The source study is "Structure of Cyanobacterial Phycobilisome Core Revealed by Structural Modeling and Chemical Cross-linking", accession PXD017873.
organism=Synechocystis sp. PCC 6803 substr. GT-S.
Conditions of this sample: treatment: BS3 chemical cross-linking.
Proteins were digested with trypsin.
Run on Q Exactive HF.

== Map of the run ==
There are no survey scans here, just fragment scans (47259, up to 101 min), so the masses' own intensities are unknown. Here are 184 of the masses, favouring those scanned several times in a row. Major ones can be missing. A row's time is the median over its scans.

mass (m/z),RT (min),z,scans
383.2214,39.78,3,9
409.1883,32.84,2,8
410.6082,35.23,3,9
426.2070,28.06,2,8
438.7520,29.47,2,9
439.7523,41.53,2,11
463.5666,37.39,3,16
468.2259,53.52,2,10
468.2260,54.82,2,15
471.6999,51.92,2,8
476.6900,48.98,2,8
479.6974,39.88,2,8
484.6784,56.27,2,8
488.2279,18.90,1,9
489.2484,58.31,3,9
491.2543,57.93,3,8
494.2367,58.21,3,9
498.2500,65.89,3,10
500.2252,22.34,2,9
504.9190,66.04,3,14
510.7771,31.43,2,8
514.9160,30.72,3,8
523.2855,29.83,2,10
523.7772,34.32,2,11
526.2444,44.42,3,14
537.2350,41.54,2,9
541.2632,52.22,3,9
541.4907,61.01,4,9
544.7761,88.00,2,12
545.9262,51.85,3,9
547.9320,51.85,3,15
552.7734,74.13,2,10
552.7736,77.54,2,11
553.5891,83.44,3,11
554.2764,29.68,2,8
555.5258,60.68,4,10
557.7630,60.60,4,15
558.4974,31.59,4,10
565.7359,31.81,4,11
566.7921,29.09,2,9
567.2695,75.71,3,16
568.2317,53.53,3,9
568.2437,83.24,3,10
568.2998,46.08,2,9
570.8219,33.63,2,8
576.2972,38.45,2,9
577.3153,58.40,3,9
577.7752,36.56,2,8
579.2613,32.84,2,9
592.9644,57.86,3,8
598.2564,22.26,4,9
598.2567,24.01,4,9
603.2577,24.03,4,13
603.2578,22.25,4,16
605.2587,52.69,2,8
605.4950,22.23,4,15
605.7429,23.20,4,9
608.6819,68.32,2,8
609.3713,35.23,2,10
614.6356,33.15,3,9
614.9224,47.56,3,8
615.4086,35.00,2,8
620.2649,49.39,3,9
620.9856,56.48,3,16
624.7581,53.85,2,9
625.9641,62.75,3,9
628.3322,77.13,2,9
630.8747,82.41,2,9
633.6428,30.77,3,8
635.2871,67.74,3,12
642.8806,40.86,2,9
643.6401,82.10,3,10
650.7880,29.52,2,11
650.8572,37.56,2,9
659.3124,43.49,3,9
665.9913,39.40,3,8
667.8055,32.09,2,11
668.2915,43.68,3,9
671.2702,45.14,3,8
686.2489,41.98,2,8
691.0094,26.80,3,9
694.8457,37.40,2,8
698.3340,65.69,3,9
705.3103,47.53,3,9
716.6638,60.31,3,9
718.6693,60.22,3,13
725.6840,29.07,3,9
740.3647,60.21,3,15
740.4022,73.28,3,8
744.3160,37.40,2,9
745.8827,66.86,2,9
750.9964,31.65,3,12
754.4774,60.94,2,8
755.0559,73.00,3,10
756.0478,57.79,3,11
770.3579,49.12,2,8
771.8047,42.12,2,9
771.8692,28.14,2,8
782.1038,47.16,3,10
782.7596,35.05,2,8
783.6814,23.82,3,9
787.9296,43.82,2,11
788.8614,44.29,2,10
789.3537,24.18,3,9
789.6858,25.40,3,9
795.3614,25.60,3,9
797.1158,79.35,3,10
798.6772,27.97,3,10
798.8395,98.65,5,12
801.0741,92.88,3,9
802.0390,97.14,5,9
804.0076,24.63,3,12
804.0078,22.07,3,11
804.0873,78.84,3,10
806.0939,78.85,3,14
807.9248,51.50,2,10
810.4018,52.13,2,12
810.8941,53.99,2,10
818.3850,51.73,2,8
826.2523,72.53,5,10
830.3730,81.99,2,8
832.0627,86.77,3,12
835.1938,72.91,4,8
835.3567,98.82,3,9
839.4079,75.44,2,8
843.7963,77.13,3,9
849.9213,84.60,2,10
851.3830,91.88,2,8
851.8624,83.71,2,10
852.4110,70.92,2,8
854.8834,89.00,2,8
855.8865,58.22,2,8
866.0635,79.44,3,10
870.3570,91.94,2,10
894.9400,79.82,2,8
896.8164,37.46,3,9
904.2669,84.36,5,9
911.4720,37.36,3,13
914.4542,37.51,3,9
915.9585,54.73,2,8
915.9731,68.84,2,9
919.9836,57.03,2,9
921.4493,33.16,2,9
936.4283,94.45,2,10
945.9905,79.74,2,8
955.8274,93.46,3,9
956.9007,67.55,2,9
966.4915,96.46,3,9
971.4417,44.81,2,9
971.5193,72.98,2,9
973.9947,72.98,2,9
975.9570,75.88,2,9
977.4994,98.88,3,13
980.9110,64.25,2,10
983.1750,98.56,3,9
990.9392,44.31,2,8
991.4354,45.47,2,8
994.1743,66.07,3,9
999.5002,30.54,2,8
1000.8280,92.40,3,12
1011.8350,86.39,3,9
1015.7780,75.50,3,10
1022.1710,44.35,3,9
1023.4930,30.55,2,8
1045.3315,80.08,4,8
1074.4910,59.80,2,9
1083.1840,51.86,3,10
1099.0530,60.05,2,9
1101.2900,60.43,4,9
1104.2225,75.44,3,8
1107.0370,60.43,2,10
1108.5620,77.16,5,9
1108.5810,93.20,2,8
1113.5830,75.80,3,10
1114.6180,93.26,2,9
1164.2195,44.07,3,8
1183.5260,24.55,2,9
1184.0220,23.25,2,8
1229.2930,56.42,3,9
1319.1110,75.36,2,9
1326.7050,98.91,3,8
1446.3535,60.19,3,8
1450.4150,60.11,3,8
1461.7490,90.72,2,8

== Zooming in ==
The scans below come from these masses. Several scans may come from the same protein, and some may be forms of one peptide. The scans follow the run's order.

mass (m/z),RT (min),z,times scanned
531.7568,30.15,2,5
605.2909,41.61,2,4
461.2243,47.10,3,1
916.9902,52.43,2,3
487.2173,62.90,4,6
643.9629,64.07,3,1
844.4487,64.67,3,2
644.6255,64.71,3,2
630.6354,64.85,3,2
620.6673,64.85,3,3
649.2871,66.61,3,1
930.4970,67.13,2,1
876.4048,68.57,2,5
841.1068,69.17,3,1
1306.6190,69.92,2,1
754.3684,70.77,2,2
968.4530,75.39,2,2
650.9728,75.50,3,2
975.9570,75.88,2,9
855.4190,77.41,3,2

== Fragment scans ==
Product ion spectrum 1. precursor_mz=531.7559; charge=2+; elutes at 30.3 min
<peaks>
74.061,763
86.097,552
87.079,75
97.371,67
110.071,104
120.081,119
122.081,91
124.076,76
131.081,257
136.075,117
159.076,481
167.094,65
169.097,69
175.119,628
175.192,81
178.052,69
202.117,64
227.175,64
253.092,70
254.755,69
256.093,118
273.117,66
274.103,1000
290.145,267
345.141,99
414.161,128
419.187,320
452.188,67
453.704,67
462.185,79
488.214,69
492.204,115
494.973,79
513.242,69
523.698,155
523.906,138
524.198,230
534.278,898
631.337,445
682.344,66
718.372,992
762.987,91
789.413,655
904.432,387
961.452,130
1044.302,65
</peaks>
Peptide: TGDASVLEDR
Probability: 99%
Source protein: C-phycocyanin beta subunit (cpcB, Q54714)
Ion assignments: y1+ 175.119; y2+ 290.145; y3+ 419.187; y5+ 631.337; y6+ 718.372; y7+ 789.413; y8+ 904.432; y9+ 961.452; b2+ 159.076; b3+ 274.103; b4+ 345.141; y2-NH3+ 273.117; b3-H2O+ 256.093; b5-H2O+ 414.161; a1+ 74.061; a2+ 131.081; Imm-L/I 86.097

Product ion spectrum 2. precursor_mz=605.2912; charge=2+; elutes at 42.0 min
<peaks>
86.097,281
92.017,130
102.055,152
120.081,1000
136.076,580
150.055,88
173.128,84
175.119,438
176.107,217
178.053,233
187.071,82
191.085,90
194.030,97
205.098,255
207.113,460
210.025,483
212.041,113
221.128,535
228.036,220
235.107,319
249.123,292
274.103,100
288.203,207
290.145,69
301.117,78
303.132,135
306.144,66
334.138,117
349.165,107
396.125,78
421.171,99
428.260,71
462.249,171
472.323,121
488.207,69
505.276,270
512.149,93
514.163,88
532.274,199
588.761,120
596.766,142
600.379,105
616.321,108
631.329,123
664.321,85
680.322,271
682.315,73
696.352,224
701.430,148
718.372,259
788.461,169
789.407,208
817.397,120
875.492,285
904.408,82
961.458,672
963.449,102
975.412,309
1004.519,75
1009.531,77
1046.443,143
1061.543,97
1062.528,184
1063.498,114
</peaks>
Relative to scan 1, the neutral mass is about 147.07 Da heavier. Shared peaks include scan 1's y1+, y2+, y6+, y7+ and y9+. Moved by the same mass: that scan's b2+ to 306.144 (b3+ here), b3+ to 421.171 (b4+ here).
Peptide: FTGDASVLEDR
Probability: 99%
Source protein: C-phycocyanin beta subunit (cpcB, Q54714)
Ion assignments: y1+ 175.119; y2+ 290.145; y4+ 532.274; y6+ 718.372; y7+ 789.407; y9+ 961.458; b2+ 249.123; b3+ 306.144; b4+ 421.171; a2+ 221.128; TGD internal 274.103; Imm-L/I 86.097; Imm-E 102.055; Imm-F 120.081

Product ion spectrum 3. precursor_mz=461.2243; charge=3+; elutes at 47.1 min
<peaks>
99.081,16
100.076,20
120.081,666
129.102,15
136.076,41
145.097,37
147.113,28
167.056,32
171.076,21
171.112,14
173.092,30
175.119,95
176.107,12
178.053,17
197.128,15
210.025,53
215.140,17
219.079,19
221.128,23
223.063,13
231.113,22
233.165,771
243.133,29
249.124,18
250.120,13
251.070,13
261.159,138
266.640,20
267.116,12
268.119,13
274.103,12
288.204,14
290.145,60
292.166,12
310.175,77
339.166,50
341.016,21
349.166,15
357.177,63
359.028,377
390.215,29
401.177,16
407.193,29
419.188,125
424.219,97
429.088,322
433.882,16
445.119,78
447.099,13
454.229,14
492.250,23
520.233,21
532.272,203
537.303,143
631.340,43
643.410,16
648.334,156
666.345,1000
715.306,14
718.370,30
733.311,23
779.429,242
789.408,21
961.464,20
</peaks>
Compared with scan 2, this peptide measures about 172.08 Da heavier. Shared peaks include scan 2's y1+, y2+, y4+, y6+, y7+ and y9+.
Peptide: ATFTGDASVLEDR
Probability: 99%
Source protein: C-phycocyanin beta subunit (cpcB, Q54714)
Ion assignments: y1+ 175.119; y2+ 290.145; y3+ 419.188; y4+ 532.272; y4++ 266.640; y5+ 631.340; y6+ 718.370; y7+ 789.408; y9+ 961.464; b2+ 173.092; y3-H2O+ 401.177; b8-H2O+ 733.311; a2+ 145.097; a3+ 292.166; TGD internal 274.103; TFTG internal 407.193; Imm-F 120.081

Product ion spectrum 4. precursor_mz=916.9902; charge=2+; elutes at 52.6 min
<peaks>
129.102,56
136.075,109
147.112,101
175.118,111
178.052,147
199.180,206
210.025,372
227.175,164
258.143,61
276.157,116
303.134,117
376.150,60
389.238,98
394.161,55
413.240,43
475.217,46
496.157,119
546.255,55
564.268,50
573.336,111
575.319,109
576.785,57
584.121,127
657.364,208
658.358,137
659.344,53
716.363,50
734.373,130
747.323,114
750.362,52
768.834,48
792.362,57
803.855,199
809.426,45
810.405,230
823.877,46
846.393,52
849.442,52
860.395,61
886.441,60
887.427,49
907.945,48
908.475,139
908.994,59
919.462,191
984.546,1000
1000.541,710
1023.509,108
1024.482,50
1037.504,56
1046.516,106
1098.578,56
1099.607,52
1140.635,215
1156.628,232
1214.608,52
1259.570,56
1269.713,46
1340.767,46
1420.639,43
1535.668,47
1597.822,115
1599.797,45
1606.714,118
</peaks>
Peptide: ETYVALGVP(ox)GASVAAGVQK
Probability: 35%
Source protein: C-phycocyanin beta subunit (cpcB, Q54714), if the peptide is right
Ion assignments: y1+ 147.112; y6+ 573.336; y11+ 1000.541; y12+ 1099.607; y13+ 1156.628; y14+ 1269.713; y15+ 1340.767; b3+ 394.161; b5+ 564.268; b7+ 734.373; y1-H2O+ 129.102; y2-NH3+ 258.143; b3-H2O+ 376.150; b4-H2O+ 475.217; b5-H2O+ 546.255; b6-H2O+ 659.344; b7-H2O+ 716.363; precursor-NH3++ 908.475; Imm-Y 136.075

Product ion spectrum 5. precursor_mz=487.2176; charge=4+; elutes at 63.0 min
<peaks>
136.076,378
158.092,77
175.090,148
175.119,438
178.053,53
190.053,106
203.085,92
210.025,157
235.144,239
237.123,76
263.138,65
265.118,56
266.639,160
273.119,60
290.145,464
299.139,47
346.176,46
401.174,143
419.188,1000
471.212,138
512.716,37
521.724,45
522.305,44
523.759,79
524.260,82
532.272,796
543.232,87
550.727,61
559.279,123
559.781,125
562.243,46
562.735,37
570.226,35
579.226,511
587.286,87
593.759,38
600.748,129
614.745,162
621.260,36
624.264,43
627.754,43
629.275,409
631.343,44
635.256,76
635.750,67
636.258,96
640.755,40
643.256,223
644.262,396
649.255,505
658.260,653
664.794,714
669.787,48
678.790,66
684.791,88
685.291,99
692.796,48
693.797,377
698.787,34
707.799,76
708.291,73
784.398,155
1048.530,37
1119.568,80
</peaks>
Against scan 3, this peptide measures about 564.19 Da heavier. Recurring here: scan 3's y1+, y2+, y3+, y4+, y4++ and y5+.
Peptide: YVTYATFTGDASVLEDR + a calcium ion in place of two protons (+37.947 Da) (site open)
Probability: 90%
Source protein: C-phycocyanin beta subunit (cpcB, Q54714)
Ion assignments: y1+ 175.119; y2+ 290.145; y3+ 419.188; y4+ 532.272; y4++ 266.639; y5+ 631.343; y10++ 550.727; y11++ 624.264; b2+ 263.138; y1-NH3+ 158.092; y2-NH3+ 273.119; y3-H2O+ 401.174; b3-H2O+ 346.176; a2+ 235.144; Imm-Y 136.076

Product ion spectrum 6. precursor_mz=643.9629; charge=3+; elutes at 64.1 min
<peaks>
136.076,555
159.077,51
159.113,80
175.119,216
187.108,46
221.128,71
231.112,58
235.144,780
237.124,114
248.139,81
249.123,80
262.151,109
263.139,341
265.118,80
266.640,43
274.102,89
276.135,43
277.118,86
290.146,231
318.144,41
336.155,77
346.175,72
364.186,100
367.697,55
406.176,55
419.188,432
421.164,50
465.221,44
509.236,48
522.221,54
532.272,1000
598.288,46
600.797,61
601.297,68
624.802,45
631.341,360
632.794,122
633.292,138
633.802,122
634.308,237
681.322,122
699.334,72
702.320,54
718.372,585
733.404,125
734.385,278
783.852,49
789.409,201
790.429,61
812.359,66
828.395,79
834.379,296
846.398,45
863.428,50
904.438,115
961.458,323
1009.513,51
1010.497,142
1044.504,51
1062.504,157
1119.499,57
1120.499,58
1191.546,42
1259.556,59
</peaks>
Peptide: unassigned

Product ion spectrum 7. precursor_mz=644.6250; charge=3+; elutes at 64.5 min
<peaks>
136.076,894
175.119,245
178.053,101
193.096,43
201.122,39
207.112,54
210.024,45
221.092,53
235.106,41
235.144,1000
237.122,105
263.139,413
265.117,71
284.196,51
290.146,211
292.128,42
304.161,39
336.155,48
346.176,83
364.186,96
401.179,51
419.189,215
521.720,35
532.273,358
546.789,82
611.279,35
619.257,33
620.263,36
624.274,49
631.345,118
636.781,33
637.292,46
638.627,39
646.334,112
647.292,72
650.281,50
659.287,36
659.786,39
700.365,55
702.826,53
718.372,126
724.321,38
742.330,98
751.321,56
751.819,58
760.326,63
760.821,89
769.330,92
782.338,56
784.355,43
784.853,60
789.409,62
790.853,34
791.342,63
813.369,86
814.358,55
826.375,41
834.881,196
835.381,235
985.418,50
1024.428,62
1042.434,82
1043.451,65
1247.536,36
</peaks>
Against scan 5, the neutral mass is about 13.99 Da lighter. Recurring here: that scan's b2+, y1+, y2+, y3+, y4+ and y5+.
Peptide: YVTYATFTGDASVLEDR + an aluminium ion in place of three protons (+23.958 Da) (site open)
Probability: 90%
Source protein: C-phycocyanin beta subunit (cpcB, Q54714)
Ion assignments: y1+ 175.119; y2+ 290.146; y3+ 419.189; y4+ 532.273; y5+ 631.345; y6+ 718.372; y7+ 789.409; y9+ 985.418; y14++ 784.853; b2+ 263.139; b3+ 364.186; y3-H2O+ 401.179; y6-H2O+ 700.365; y12-NH3++ 659.287; b3-H2O+ 346.176; a2+ 235.144; precursor-H2O+++ 638.627; VT internal 201.122; YA-CO internal 207.112; YA internal 235.106; TY-CO internal 237.122; TY internal 265.117; TYA internal 336.155; Imm-Y 136.076; y12-NH3++ iso1 659.786

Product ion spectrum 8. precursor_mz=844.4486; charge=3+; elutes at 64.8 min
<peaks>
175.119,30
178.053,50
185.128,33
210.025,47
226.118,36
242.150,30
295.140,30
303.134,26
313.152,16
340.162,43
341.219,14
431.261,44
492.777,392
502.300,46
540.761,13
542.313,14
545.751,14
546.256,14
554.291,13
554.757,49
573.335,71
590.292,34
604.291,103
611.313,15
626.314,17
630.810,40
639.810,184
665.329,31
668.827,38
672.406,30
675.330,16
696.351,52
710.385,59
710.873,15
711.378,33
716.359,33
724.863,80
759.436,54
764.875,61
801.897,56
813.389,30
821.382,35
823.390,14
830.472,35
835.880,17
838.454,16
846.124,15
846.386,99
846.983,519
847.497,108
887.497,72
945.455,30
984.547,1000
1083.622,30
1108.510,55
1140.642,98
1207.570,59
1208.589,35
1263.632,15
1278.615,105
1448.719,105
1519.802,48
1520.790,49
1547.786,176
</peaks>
Peptide: C(cam)LN(deam)GLRETYVALGVPGASVAAGVQK
Probability: 90%
Source protein: C-phycocyanin beta subunit (cpcB, Q54714)
Ion assignments: y4+ 431.261; y5+ 502.300; y6+ 573.335; y7+ 672.406; y8+ 759.436; y9+ 830.472; y10+ 887.497; y11+ 984.547; y11++ 492.777; y12+ 1083.622; y12++ 542.313; y13+ 1140.642; b8+ 945.455; b9+ 1108.510; b9++ 554.757; b10+ 1207.570; b10++ 604.291; b11+ 1278.615; b11++ 639.810; b12++ 696.351; b13+ 1448.719; b13++ 724.863; b14+ 1547.786; b9-H2O++ 545.751; b11-H2O++ 630.810; b13-NH3++ 716.359; a14+ 1519.802; precursor-H2O+++ 838.454; AL internal 185.128; PGA internal 226.118; ALG internal 242.150; PGAS internal 313.152; VALG internal 341.219; b9-H2O++ iso1 546.256

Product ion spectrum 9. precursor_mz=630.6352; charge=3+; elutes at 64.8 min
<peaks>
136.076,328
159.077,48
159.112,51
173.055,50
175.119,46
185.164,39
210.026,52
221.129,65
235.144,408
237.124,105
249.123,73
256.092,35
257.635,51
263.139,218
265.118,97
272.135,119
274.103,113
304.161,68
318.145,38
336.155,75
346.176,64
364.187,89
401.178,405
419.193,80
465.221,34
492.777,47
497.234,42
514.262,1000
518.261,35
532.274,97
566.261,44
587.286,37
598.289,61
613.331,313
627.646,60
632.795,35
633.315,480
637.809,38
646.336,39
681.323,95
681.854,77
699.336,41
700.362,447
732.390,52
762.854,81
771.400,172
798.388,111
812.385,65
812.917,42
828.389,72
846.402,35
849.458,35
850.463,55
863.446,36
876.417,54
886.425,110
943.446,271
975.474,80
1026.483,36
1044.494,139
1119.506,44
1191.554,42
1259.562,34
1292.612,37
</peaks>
Peptide: unassigned

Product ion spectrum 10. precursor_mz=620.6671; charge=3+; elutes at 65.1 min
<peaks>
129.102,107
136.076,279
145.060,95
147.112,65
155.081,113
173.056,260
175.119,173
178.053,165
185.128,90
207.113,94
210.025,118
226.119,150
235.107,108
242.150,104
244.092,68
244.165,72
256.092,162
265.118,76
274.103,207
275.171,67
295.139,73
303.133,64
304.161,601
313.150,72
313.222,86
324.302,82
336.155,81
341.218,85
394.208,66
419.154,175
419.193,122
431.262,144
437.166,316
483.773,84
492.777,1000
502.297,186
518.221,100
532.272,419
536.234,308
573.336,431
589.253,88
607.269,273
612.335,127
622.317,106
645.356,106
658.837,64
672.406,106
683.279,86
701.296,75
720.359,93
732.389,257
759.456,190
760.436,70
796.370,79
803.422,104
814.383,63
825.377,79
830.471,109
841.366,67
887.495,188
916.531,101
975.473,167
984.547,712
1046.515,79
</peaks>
Relative to scan 8, the neutral mass is about 671.34 Da lighter. Recurring here: scan 8's y4+, y5+, y6+, y7+, y9+, y10+, y11+ and y11++. Moved by the same mass: scan 8's b8+ to 274.103 (b2+ here), b9+ to 437.166 (b3+ here), b10+ to 536.234 (b4+ here), b11+ to 607.269 (b5+ here).
Peptide: (carb)-ETYVALGVPGASVAAGVQK
Probability: 90%
Source protein: C-phycocyanin beta subunit (cpcB, Q54714)
Ion assignments: y1+ 147.112; y2+ 275.171; y4+ 431.262; y5+ 502.297; y6+ 573.336; y7+ 672.406; y9+ 830.471; y10+ 887.495; y11+ 984.547; y11++ 492.777; b1+ 173.056; b2+ 274.103; b3+ 437.166; b4+ 536.234; b5+ 607.269; b6+ 720.359; y1-H2O+ 129.102; y11-H2O++ 483.773; b2-H2O+ 256.092; b3-H2O+ 419.154; b4-H2O+ 518.221; a1+ 145.060; PG internal 155.081; AL internal 185.128; PGA internal 226.119; ALG internal 242.150; TY internal 265.118; PGAS internal 313.150; VALG internal 341.218; Imm-Y 136.076

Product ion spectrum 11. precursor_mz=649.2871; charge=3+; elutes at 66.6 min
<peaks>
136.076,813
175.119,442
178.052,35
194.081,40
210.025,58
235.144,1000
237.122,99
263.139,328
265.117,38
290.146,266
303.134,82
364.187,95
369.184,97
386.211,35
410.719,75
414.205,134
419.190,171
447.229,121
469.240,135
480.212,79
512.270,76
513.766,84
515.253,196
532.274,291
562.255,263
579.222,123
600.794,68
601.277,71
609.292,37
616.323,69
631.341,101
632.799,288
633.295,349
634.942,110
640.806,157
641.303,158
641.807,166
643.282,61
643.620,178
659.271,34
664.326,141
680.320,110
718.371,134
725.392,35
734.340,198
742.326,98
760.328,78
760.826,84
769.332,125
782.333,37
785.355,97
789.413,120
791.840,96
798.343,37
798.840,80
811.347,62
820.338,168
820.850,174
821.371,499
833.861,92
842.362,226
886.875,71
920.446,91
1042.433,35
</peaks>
The same neutral mass as scan 5, in a different charge state, but 4 min later. Recurring here: scan 5's b2+, y1+, y2+, y3+, y4+ and y5+.
Peptide: YVTYATFTGDASVLEDR with a calcium ion in place of two protons (+37.947 Da) (unlocalised)
Probability: 90%
Source protein: C-phycocyanin beta subunit (cpcB, Q54714)
Ion assignments: y1+ 175.119; y2+ 290.146; y3+ 419.190; y4+ 532.274; y5+ 631.341; y6+ 718.371; y7+ 789.413; y14++ 791.840; y15++ 842.362; b2+ 263.139; b3+ 364.187; y4-NH3+ 515.253; a2+ 235.144; precursor-H2O+++ 643.282; precursor-NH3+++ 643.620; TY-CO internal 237.122; TY internal 265.117; Imm-Y 136.076

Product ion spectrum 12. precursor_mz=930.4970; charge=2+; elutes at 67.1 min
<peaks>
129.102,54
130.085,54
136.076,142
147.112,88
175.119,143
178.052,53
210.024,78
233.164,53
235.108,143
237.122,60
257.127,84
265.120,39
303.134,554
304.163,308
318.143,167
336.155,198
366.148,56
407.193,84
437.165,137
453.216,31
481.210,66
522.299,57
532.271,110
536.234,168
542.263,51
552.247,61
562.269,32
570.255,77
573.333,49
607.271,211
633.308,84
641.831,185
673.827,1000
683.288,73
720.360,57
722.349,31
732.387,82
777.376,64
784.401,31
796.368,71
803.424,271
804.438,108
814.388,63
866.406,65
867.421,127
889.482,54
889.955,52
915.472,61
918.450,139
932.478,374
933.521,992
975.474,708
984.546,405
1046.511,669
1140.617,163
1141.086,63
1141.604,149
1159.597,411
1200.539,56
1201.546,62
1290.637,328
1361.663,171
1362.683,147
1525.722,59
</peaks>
Peptide: (carb)-ETYVALGVPGASVAAGVQK
Probability: 40%
Source protein: C-phycocyanin beta subunit (cpcB, Q54714), if the peptide is right
Ion assignments: y1+ 147.112; y6+ 573.333; y11+ 984.546; b3+ 437.165; b4+ 536.234; b5+ 607.271; b6+ 720.360; b7+ 777.376; y1-H2O+ 129.102; y1-NH3+ 130.085; Imm-Y 136.076

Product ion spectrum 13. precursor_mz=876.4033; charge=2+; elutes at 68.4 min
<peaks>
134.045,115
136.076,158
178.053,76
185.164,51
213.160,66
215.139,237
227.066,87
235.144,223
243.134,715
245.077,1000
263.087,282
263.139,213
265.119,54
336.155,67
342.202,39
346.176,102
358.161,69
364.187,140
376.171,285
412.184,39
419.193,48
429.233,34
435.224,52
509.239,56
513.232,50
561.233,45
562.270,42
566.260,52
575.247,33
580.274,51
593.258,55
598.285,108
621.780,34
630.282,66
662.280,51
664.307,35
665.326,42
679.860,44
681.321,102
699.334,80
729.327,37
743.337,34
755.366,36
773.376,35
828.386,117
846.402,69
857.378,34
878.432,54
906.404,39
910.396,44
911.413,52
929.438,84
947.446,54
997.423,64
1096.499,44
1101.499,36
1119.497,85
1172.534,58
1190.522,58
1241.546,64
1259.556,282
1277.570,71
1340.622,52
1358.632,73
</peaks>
Peptide: YVTYATFTGDASVLED
Probability: 99%
Source protein: C-phycocyanin beta subunit (cpcB, Q54714)
Ion assignments: y1+ 134.045; y2+ 263.087; y3+ 376.171; y5+ 562.270; y9+ 906.404; b2+ 263.139; b3+ 364.187; b5+ 598.285; b6+ 699.334; b7+ 846.402; b8+ 947.446; b10+ 1119.497; b12+ 1277.570; y2-H2O+ 245.077; y3-H2O+ 358.161; b3-H2O+ 346.176; b4-H2O+ 509.239; b5-H2O+ 580.274; b6-H2O+ 681.321; b7-H2O+ 828.386; b8-H2O+ 929.438; b11-H2O+ 1172.534; b12-H2O+ 1259.556; b13-H2O+ 1358.632; a2+ 235.144; VL-CO internal 185.164; VL internal 213.160; LE-CO internal 215.139; LE internal 243.134; TY internal 265.119; TYA internal 336.155; VLE internal 342.202; SVLE internal 429.233; VTYA internal 435.224; Imm-Y 136.076

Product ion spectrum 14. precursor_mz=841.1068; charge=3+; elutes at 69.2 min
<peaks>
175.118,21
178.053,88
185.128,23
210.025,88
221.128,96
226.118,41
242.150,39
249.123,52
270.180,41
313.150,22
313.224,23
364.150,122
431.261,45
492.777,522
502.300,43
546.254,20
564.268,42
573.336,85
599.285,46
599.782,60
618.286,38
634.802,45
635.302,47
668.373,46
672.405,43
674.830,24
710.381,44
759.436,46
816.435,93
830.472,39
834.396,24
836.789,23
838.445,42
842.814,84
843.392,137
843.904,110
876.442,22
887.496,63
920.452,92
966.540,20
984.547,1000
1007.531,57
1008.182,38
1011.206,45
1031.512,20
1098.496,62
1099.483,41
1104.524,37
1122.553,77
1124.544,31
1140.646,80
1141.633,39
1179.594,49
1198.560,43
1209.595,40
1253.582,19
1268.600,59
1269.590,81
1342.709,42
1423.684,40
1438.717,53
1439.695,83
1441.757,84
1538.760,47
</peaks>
Compared with scan 8, the neutral mass is about 10.03 Da lighter. Shared peaks include scan 8's y6+, y7+, y8+, y9+, y10+, y11+, y11++ and y13+. Moved by the same mass, divided by the ion's charge: scan 8's b9+ to 1098.496, b10++ to 599.285, b11+ to 1268.600, b11++ to 634.802, b13+ to 1438.717.
Peptide: C(triox)LNGLRETYVALGVPGASVAAGVQK
Probability: 75%
Source protein: C-phycocyanin beta subunit (cpcB, Q54714), if the peptide is right
Ion assignments: y4+ 431.261; y5+ 502.300; y6+ 573.336; y7+ 672.405; y8+ 759.436; y9+ 830.472; y10+ 887.496; y11+ 984.547; y11++ 492.777; y13+ 1140.646; b9+ 1098.496; b10++ 599.285; b11+ 1268.600; b11++ 634.802; b13+ 1438.717; y11-H2O+ 966.540; b24-NH3++ 1179.594; AL internal 185.128; PGA internal 226.118; ALG internal 242.150; LGV internal 270.180; PGAS internal 313.150; b10++ iso1 599.782; b11++ iso1 635.302

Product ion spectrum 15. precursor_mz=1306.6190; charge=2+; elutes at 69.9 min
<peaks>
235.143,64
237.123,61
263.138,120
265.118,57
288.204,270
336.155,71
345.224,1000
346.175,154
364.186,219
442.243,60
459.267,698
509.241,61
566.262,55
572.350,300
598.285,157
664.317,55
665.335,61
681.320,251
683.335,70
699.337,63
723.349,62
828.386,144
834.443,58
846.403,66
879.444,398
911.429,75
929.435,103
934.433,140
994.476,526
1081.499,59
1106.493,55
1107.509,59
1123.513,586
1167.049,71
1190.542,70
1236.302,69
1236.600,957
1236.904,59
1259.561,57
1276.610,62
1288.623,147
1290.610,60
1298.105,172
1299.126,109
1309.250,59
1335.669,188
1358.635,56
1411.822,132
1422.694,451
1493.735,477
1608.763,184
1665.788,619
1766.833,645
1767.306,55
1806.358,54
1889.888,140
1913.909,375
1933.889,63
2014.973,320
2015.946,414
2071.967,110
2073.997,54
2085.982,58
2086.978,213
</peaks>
Relative to scan 13, this peptide measures about 860.43 Da heavier. The peaks in common include that scan's b2+, b3+, b5+, b6+ and b7+. Shifted by that mass: that scan's y1+ to 994.476 (y8+ here), y2+ to 1123.513 (y9+ here), y3+ to 1236.600 (y10+ here), y5+ to 1422.694 (y12+ here), y9+ to 1766.833 (y16+ here).
Peptide: YVTYATFTGDASVLEDRC(triox)LNGLR
Probability: 90%
Source protein: C-phycocyanin beta subunit (cpcB, Q54714)
Ion assignments: y2+ 288.204; y3+ 345.224; y4+ 459.267; y5+ 572.350; y6+ 723.349; y7+ 879.444; y8+ 994.476; y9+ 1123.513; y10+ 1236.600; y11+ 1335.669; y12+ 1422.694; y13+ 1493.735; y14+ 1608.763; y15+ 1665.788; y16+ 1766.833; y17+ 1913.909; y19+ 2085.982; b2+ 263.138; b3+ 364.186; b5+ 598.285; b6+ 699.337; b7+ 846.403; b11+ 1190.542; b17+ 1889.888; y4-NH3+ 442.243; y9-NH3+ 1106.493; y21-NH3++ 1167.049; b3-H2O+ 346.175; b4-H2O+ 509.241; b6-H2O+ 681.320; b7-H2O+ 828.386; b8-H2O+ 929.435; b12-H2O+ 1259.561; b13-H2O+ 1358.635; a2+ 235.143; precursor-NH3++ 1298.105; TY-CO internal 237.123; TY internal 265.118; TYA internal 336.155

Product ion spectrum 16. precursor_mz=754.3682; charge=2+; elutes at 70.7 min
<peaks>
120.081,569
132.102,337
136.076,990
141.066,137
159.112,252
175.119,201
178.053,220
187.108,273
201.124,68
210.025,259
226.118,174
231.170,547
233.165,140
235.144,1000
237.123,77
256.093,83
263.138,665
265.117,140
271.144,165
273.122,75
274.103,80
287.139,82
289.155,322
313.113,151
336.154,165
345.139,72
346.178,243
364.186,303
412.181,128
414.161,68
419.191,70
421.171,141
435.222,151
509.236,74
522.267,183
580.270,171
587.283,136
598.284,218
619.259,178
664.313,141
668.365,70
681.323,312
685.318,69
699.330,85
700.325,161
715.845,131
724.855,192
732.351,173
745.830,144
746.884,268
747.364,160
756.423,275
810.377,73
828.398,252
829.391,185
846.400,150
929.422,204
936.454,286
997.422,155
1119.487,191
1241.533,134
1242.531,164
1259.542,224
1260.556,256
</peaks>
Relative to scan 13, this peptide measures about 244.07 Da lighter. Recurring here: scan 13's b2+, b3+, b5+, b6+, b7+ and b10+. Shifted by that mass: that scan's y3+ to 132.102 (y1+ here).
Peptide: YVTYATFTGDASVL
Probability: 99%
Source protein: C-phycocyanin beta subunit (cpcB, Q54714)
Ion assignments: y1+ 132.102; y2+ 231.170; b2+ 263.138; b3+ 364.186; b5+ 598.284; b6+ 699.330; b7+ 846.400; b10+ 1119.487; b3-H2O+ 346.178; b4-H2O+ 509.236; b5-H2O+ 580.270; b6-H2O+ 681.323; b7-H2O+ 828.398; b12-H2O+ 1259.542; a2+ 235.144; SV-CO internal 159.112; SV internal 187.108; VT internal 201.124; TY-CO internal 237.123; TGD-H2O internal 256.093; TY internal 265.117; TGD internal 274.103; TYA internal 336.154; TGDA internal 345.139; FTGD internal 421.171; VTYA internal 435.222; Imm-F 120.081; Imm-Y 136.076; b12-H2O+ iso1 1260.556

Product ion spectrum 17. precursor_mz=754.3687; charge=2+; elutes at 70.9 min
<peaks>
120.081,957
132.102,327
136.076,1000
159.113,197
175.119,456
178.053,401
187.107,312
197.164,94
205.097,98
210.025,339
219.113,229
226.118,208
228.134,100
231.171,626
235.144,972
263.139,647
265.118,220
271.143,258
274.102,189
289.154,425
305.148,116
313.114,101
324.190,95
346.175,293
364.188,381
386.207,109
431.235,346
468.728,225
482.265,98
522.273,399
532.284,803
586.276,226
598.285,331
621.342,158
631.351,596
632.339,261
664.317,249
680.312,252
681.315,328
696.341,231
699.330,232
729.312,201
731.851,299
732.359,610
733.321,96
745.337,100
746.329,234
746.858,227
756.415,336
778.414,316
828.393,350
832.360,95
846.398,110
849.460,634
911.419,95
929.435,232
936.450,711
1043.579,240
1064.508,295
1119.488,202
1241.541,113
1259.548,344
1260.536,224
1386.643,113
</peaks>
The same precursor as scan 16 and at about the same time. The peaks in common include scan 16's b2+, b3+, b5+, b6+, b7+, b10+, y1+ and y2+.
Peptide: YVTYATFTGDASVL
Probability: 99%
Source protein: C-phycocyanin beta subunit (cpcB, Q54714)
Ion assignments: y1+ 132.102; y2+ 231.171; b2+ 263.139; b3+ 364.188; b5+ 598.285; b6+ 699.330; b7+ 846.398; b10+ 1119.488; b3-H2O+ 346.175; b6-H2O+ 681.315; b7-H2O+ 828.393; b8-H2O+ 929.435; b12-H2O+ 1259.548; a2+ 235.144; TGD internal 274.102; Imm-F 120.081; Imm-Y 136.076

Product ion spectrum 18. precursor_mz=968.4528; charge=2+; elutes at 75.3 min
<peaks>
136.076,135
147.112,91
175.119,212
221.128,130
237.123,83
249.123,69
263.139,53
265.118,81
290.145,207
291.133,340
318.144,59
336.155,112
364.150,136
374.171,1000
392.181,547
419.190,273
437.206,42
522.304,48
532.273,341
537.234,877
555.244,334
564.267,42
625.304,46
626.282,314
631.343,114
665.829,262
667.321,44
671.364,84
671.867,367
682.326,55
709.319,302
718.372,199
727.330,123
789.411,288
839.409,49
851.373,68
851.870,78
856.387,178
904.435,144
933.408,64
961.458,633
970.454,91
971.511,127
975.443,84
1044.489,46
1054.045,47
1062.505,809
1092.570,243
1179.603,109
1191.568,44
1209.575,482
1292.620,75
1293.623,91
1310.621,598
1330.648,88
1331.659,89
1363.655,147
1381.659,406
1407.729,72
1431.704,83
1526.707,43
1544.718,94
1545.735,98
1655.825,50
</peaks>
Relative to scan 7, the neutral mass is about 4.04 Da heavier. Shared peaks include scan 7's y1+, y2+, y3+, y4+, y5+, y6+ and y7+.
Peptide: (fo)-YVTYATFTGDASVLEDR
Probability: 85%
Source protein: C-phycocyanin beta subunit (cpcB, Q54714)
Ion assignments: y1+ 175.119; y2+ 290.145; y3+ 419.190; y4+ 532.273; y5+ 631.343; y6+ 718.372; y7+ 789.411; y8+ 904.435; y9+ 961.458; y10+ 1062.505; y11+ 1209.575; y12+ 1310.621; y13+ 1381.659; y14+ 1544.718; b2+ 291.133; b3+ 392.181; b4+ 555.244; b5+ 626.282; b6+ 727.330; b8+ 975.443; y10-H2O+ 1044.489; y11-H2O+ 1191.568; y12-H2O+ 1292.620; y13-H2O+ 1363.655; y13-H2O++ 682.326; y14-H2O+ 1526.707; b3-H2O+ 374.171; b4-H2O+ 537.234; b6-H2O+ 709.319; b7-H2O+ 856.387; a2+ 263.139; TF-CO internal 221.128; TY-CO internal 237.123; TF internal 249.123; TY internal 265.118; TYA-H2O internal 318.144; TYA internal 336.155; TYAT internal 437.206; Imm-Y 136.076; y12-H2O+ iso1 1293.623

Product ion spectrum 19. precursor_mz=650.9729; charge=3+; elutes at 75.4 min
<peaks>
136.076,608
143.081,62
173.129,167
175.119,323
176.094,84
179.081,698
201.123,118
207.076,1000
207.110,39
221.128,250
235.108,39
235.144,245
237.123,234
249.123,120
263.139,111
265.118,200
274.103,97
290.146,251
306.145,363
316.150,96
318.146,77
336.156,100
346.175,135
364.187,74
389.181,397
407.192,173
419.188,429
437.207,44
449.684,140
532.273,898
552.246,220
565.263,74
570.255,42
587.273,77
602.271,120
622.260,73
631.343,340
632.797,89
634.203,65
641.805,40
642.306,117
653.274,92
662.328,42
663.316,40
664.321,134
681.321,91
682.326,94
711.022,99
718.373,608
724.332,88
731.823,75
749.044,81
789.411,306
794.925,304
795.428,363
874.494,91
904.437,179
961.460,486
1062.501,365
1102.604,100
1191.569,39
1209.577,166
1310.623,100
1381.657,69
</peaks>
Against scan 5, this peptide measures about 5.06 Da heavier. Recurring here: scan 5's y1+, y2+, y3+, y4+ and y5+.
Peptide: (carb)-YVTYATFTGDASVLEDR
Probability: 90%
Source protein: C-phycocyanin beta subunit (cpcB, Q54714)
Ion assignments: y1+ 175.119; y2+ 290.146; y3+ 419.188; y4+ 532.273; y5+ 631.343; y6+ 718.373; y7+ 789.411; y8+ 904.437; y9+ 961.460; y10+ 1062.501; y11+ 1209.577; y12+ 1310.623; y13+ 1381.657; b1+ 207.076; b2+ 306.145; b3+ 407.192; b4+ 570.255; y11-H2O+ 1191.569; y13-H2O++ 682.326; b3-H2O+ 389.181; b4-H2O+ 552.246; b6-H2O+ 724.332; a1+ 179.081; VT-CO internal 173.129; VT internal 201.123; TF-CO internal 221.128; YA internal 235.108; TY-CO internal 237.123; TF internal 249.123; TY internal 265.118; TGD internal 274.103; TYA-H2O internal 318.146; TYA internal 336.156; VTY-H2O internal 346.175; VTY internal 364.187; Imm-Y 136.076

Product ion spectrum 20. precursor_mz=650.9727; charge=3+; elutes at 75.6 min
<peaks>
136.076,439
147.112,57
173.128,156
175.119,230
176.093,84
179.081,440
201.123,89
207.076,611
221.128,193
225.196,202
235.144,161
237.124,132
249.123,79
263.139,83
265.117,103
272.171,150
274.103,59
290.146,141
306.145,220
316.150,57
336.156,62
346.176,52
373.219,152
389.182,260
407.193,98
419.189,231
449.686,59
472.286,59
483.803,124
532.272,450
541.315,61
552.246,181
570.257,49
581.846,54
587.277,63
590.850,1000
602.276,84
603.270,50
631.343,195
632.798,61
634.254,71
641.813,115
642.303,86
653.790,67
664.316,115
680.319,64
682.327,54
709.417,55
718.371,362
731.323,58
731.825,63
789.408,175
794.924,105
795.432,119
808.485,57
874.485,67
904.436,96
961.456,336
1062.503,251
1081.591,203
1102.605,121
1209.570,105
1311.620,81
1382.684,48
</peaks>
The same precursor as scan 19 and at about the same time. Shared peaks include scan 19's y4+, y5+, y6+, y7+, y8+, y9+, y10+ and y11+.
Peptide: (carb)-YVTYATFTGDASVLEDR
Probability: 90%
Source protein: C-phycocyanin beta subunit (cpcB, Q54714)
Ion assignments: y1+ 175.119; y2+ 290.146; y3+ 419.189; y4+ 532.272; y5+ 631.343; y6+ 718.371; y7+ 789.408; y8+ 904.436; y9+ 961.456; y10+ 1062.503; y11+ 1209.570; b1+ 207.076; b2+ 306.145; b3+ 407.193; b4+ 570.257; y13-H2O++ 682.327; b3-H2O+ 389.182; b4-H2O+ 552.246; a1+ 179.081; VT-CO internal 173.128; VT internal 201.123; TF-CO internal 221.128; TY-CO internal 237.124; TF internal 249.123; TY internal 265.117; TGD internal 274.103; TYA internal 336.156; Imm-Y 136.076

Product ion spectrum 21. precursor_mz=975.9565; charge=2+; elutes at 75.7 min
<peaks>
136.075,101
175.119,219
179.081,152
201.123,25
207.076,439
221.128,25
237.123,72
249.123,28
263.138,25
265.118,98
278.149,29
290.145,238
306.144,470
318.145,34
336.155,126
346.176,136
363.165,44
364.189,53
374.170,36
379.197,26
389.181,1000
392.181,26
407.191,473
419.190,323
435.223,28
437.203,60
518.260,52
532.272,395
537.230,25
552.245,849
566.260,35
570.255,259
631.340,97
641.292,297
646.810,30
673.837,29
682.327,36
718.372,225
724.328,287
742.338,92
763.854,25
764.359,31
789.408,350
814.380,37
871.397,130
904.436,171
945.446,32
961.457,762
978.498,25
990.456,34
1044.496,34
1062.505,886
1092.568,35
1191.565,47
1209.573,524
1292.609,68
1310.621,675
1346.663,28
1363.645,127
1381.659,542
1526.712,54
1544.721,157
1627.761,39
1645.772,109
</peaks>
The same neutral mass as scan 19, at another charge and at about the same time. Shared peaks include scan 19's y6+, y7+, y8+, y9+, y10+, y11+, y12+ and y13+.
Peptide: (carb)-YVTYATFTGDASVLEDR
Probability: 90%
Source protein: C-phycocyanin beta subunit (cpcB, Q54714)
Ion assignments: y1+ 175.119; y2+ 290.145; y3+ 419.190; y4+ 532.272; y5+ 631.340; y6+ 718.372; y7+ 789.408; y8+ 904.436; y9+ 961.457; y10+ 1062.505; y11+ 1209.573; y12+ 1310.621; y13+ 1381.659; y14+ 1544.721; y15+ 1645.772; b1+ 207.076; b2+ 306.144; b3+ 407.191; b4+ 570.255; b5+ 641.292; b6+ 742.338; b8+ 990.456; y10-H2O+ 1044.496; y11-H2O+ 1191.565; y12-H2O+ 1292.609; y12-H2O++ 646.810; y13-H2O+ 1363.645; y13-H2O++ 682.327; y14-H2O+ 1526.712; y14-H2O++ 763.854; y15-H2O+ 1627.761; y15-H2O++ 814.380; b3-H2O+ 389.181; b4-H2O+ 552.245; b6-H2O+ 724.328; b7-H2O+ 871.397; a1+ 179.081; a2+ 278.149; a3+ 379.197; VT internal 201.123; TF-CO internal 221.128; TY-CO internal 237.123; TF internal 249.123; TY internal 265.118; TYA-H2O internal 318.145; TYA internal 336.155; VTY-H2O internal 346.176; VTY internal 364.189; VTYA internal 435.223; TYAT internal 437.203; Imm-Y 136.075; y14-H2O++ iso1 764.359

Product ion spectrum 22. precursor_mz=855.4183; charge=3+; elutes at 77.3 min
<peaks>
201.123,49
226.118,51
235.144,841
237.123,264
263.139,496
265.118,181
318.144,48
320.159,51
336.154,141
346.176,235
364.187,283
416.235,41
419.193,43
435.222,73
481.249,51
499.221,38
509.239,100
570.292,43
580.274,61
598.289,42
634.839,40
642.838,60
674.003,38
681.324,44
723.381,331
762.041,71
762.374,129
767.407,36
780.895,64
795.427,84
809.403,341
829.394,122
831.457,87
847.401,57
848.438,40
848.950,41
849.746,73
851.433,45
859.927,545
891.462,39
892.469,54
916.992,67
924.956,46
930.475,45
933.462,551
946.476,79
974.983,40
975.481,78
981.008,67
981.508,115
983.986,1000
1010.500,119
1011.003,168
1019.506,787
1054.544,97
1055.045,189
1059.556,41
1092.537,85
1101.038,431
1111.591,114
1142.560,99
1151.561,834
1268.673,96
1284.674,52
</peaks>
Relative to scan 15, this peptide measures about 47.99 Da lighter. The peaks in common include scan 15's b2+, b3+ and b5+. Moved by the same mass: that scan's y7+ to 831.457.
Peptide: YVTYATFTGDASVLEDRCLNGLR
Probability: 99%
Source protein: C-phycocyanin beta subunit (cpcB, Q54714)
Ion assignments: y7+ 831.457; y7++ 416.235; y13++ 723.381; y14++ 780.895; y15++ 809.403; y16++ 859.927; y17++ 933.462; y18++ 983.986; y19++ 1019.506; y20++ 1101.038; y21++ 1151.561; b2+ 263.139; b3+ 364.187; b5+ 598.289; y17-NH3++ 924.956; y18-H2O++ 974.983; y18-NH3++ 975.481; y19-H2O++ 1010.500; y21-H2O++ 1142.560; b3-H2O+ 346.176; b4-H2O+ 509.239; b5-H2O+ 580.274; b6-H2O+ 681.324; a2+ 235.144; a5+ 570.292; precursor-NH3+++ 849.746; VT internal 201.123; TY-CO internal 237.123; TY internal 265.118; TYA-H2O internal 318.144; ATF internal 320.159; TYA internal 336.154; VTYA internal 435.222; y19-H2O++ iso1 1011.003

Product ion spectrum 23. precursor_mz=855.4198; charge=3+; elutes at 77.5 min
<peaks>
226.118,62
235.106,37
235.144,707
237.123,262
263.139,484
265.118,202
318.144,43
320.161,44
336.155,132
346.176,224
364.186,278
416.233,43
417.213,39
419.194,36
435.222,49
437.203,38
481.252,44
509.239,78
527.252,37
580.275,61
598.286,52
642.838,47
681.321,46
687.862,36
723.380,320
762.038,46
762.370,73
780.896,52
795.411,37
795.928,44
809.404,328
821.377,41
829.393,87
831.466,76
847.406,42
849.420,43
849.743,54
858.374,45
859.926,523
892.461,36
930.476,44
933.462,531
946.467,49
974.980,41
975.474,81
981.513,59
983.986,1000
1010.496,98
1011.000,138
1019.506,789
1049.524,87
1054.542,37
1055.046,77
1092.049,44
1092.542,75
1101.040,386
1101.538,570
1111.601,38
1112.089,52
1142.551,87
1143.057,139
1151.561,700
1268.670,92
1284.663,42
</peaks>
Same precursor as scan 22 and at about the same time. The peaks in common include scan 22's y14++, y15++, y16++, y17++, y18++, y19++, y20++ and y21++.
Peptide: YVTYATFTGDASVLEDRCLNGLR
Probability: 99%
Source protein: C-phycocyanin beta subunit (cpcB, Q54714)
Ion assignments: y7+ 831.466; y7++ 416.233; y12++ 687.862; y13++ 723.380; y14++ 780.896; y15++ 809.404; y16++ 859.926; y17++ 933.462; y18++ 983.986; y19++ 1019.506; y20++ 1101.040; y21++ 1151.561; b2+ 263.139; b3+ 364.186; b4+ 527.252; b5+ 598.286; y18-H2O++ 974.980; y18-NH3++ 975.474; y19-H2O++ 1010.496; y19-NH3++ 1011.000; y21-H2O++ 1142.551; y21-NH3++ 1143.057; b3-H2O+ 346.176; b4-H2O+ 509.239; b5-H2O+ 580.275; b6-H2O+ 681.321; a2+ 235.144; precursor-H2O+++ 849.420; precursor-NH3+++ 849.743; YA internal 235.106; TY-CO internal 237.123; TY internal 265.118; TYA-H2O internal 318.144; ATF internal 320.161; TYA internal 336.155; VTYA internal 435.222; TYAT internal 437.203; y20++ iso1 1101.538

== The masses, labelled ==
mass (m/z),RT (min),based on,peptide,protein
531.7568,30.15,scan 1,TGDASVLEDR,cpcB
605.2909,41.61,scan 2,FTGDASVLEDR,cpcB
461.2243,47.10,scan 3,ATFTGDASVLEDR,cpcB
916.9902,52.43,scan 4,ETYVALGVP(ox)GASVAAGVQK (only a guess),"cpcB, if the peptide is right"
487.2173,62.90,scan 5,YVTYATFTGDASVLEDR + a calcium ion in place of two protons (+37.947 Da) (site open),cpcB
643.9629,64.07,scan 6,unlabelled,-
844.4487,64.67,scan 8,C(cam)LN(deam)GLRETYVALGVPGASVAAGVQK,cpcB
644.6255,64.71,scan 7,"YVTYATFTGDASVLEDR and an aluminium ion in place of three protons (+23.958 Da), position not fixed by the fragments",cpcB
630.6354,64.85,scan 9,unlabelled,-
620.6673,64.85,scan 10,(carb)-ETYVALGVPGASVAAGVQK,cpcB
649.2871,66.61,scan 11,"YVTYATFTGDASVLEDR, carrying a calcium ion in place of two protons (+37.947 Da) at an undetermined site",cpcB
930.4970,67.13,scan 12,(carb)-ETYVALGVPGASVAAGVQK (only a guess),"cpcB, if the peptide is right"
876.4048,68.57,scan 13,YVTYATFTGDASVLED,cpcB
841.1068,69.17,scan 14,C(triox)LNGLRETYVALGVPGASVAAGVQK (uncertain),"cpcB, if the peptide is right"
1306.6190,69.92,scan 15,YVTYATFTGDASVLEDRC(triox)LNGLR,cpcB
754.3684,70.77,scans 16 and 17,YVTYATFTGDASVL,cpcB
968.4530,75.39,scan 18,(fo)-YVTYATFTGDASVLEDR,cpcB
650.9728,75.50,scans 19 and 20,(carb)-YVTYATFTGDASVLEDR,cpcB
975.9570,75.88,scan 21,(carb)-YVTYATFTGDASVLEDR,cpcB
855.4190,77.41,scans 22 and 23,YVTYATFTGDASVLEDRCLNGLR,cpcB

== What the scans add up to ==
- Scans 1, 2, 3, 5, 7, 8, 10, 11, 13, 15, 16, 17, 18, 19, 20, 21, 22 and 23: 9 peptides of C-phycocyanin beta subunit (cpcB, Q54714). These scans cover residues 92-133 of its 172 residues. Scans 4, 12 and 14 may belong here too.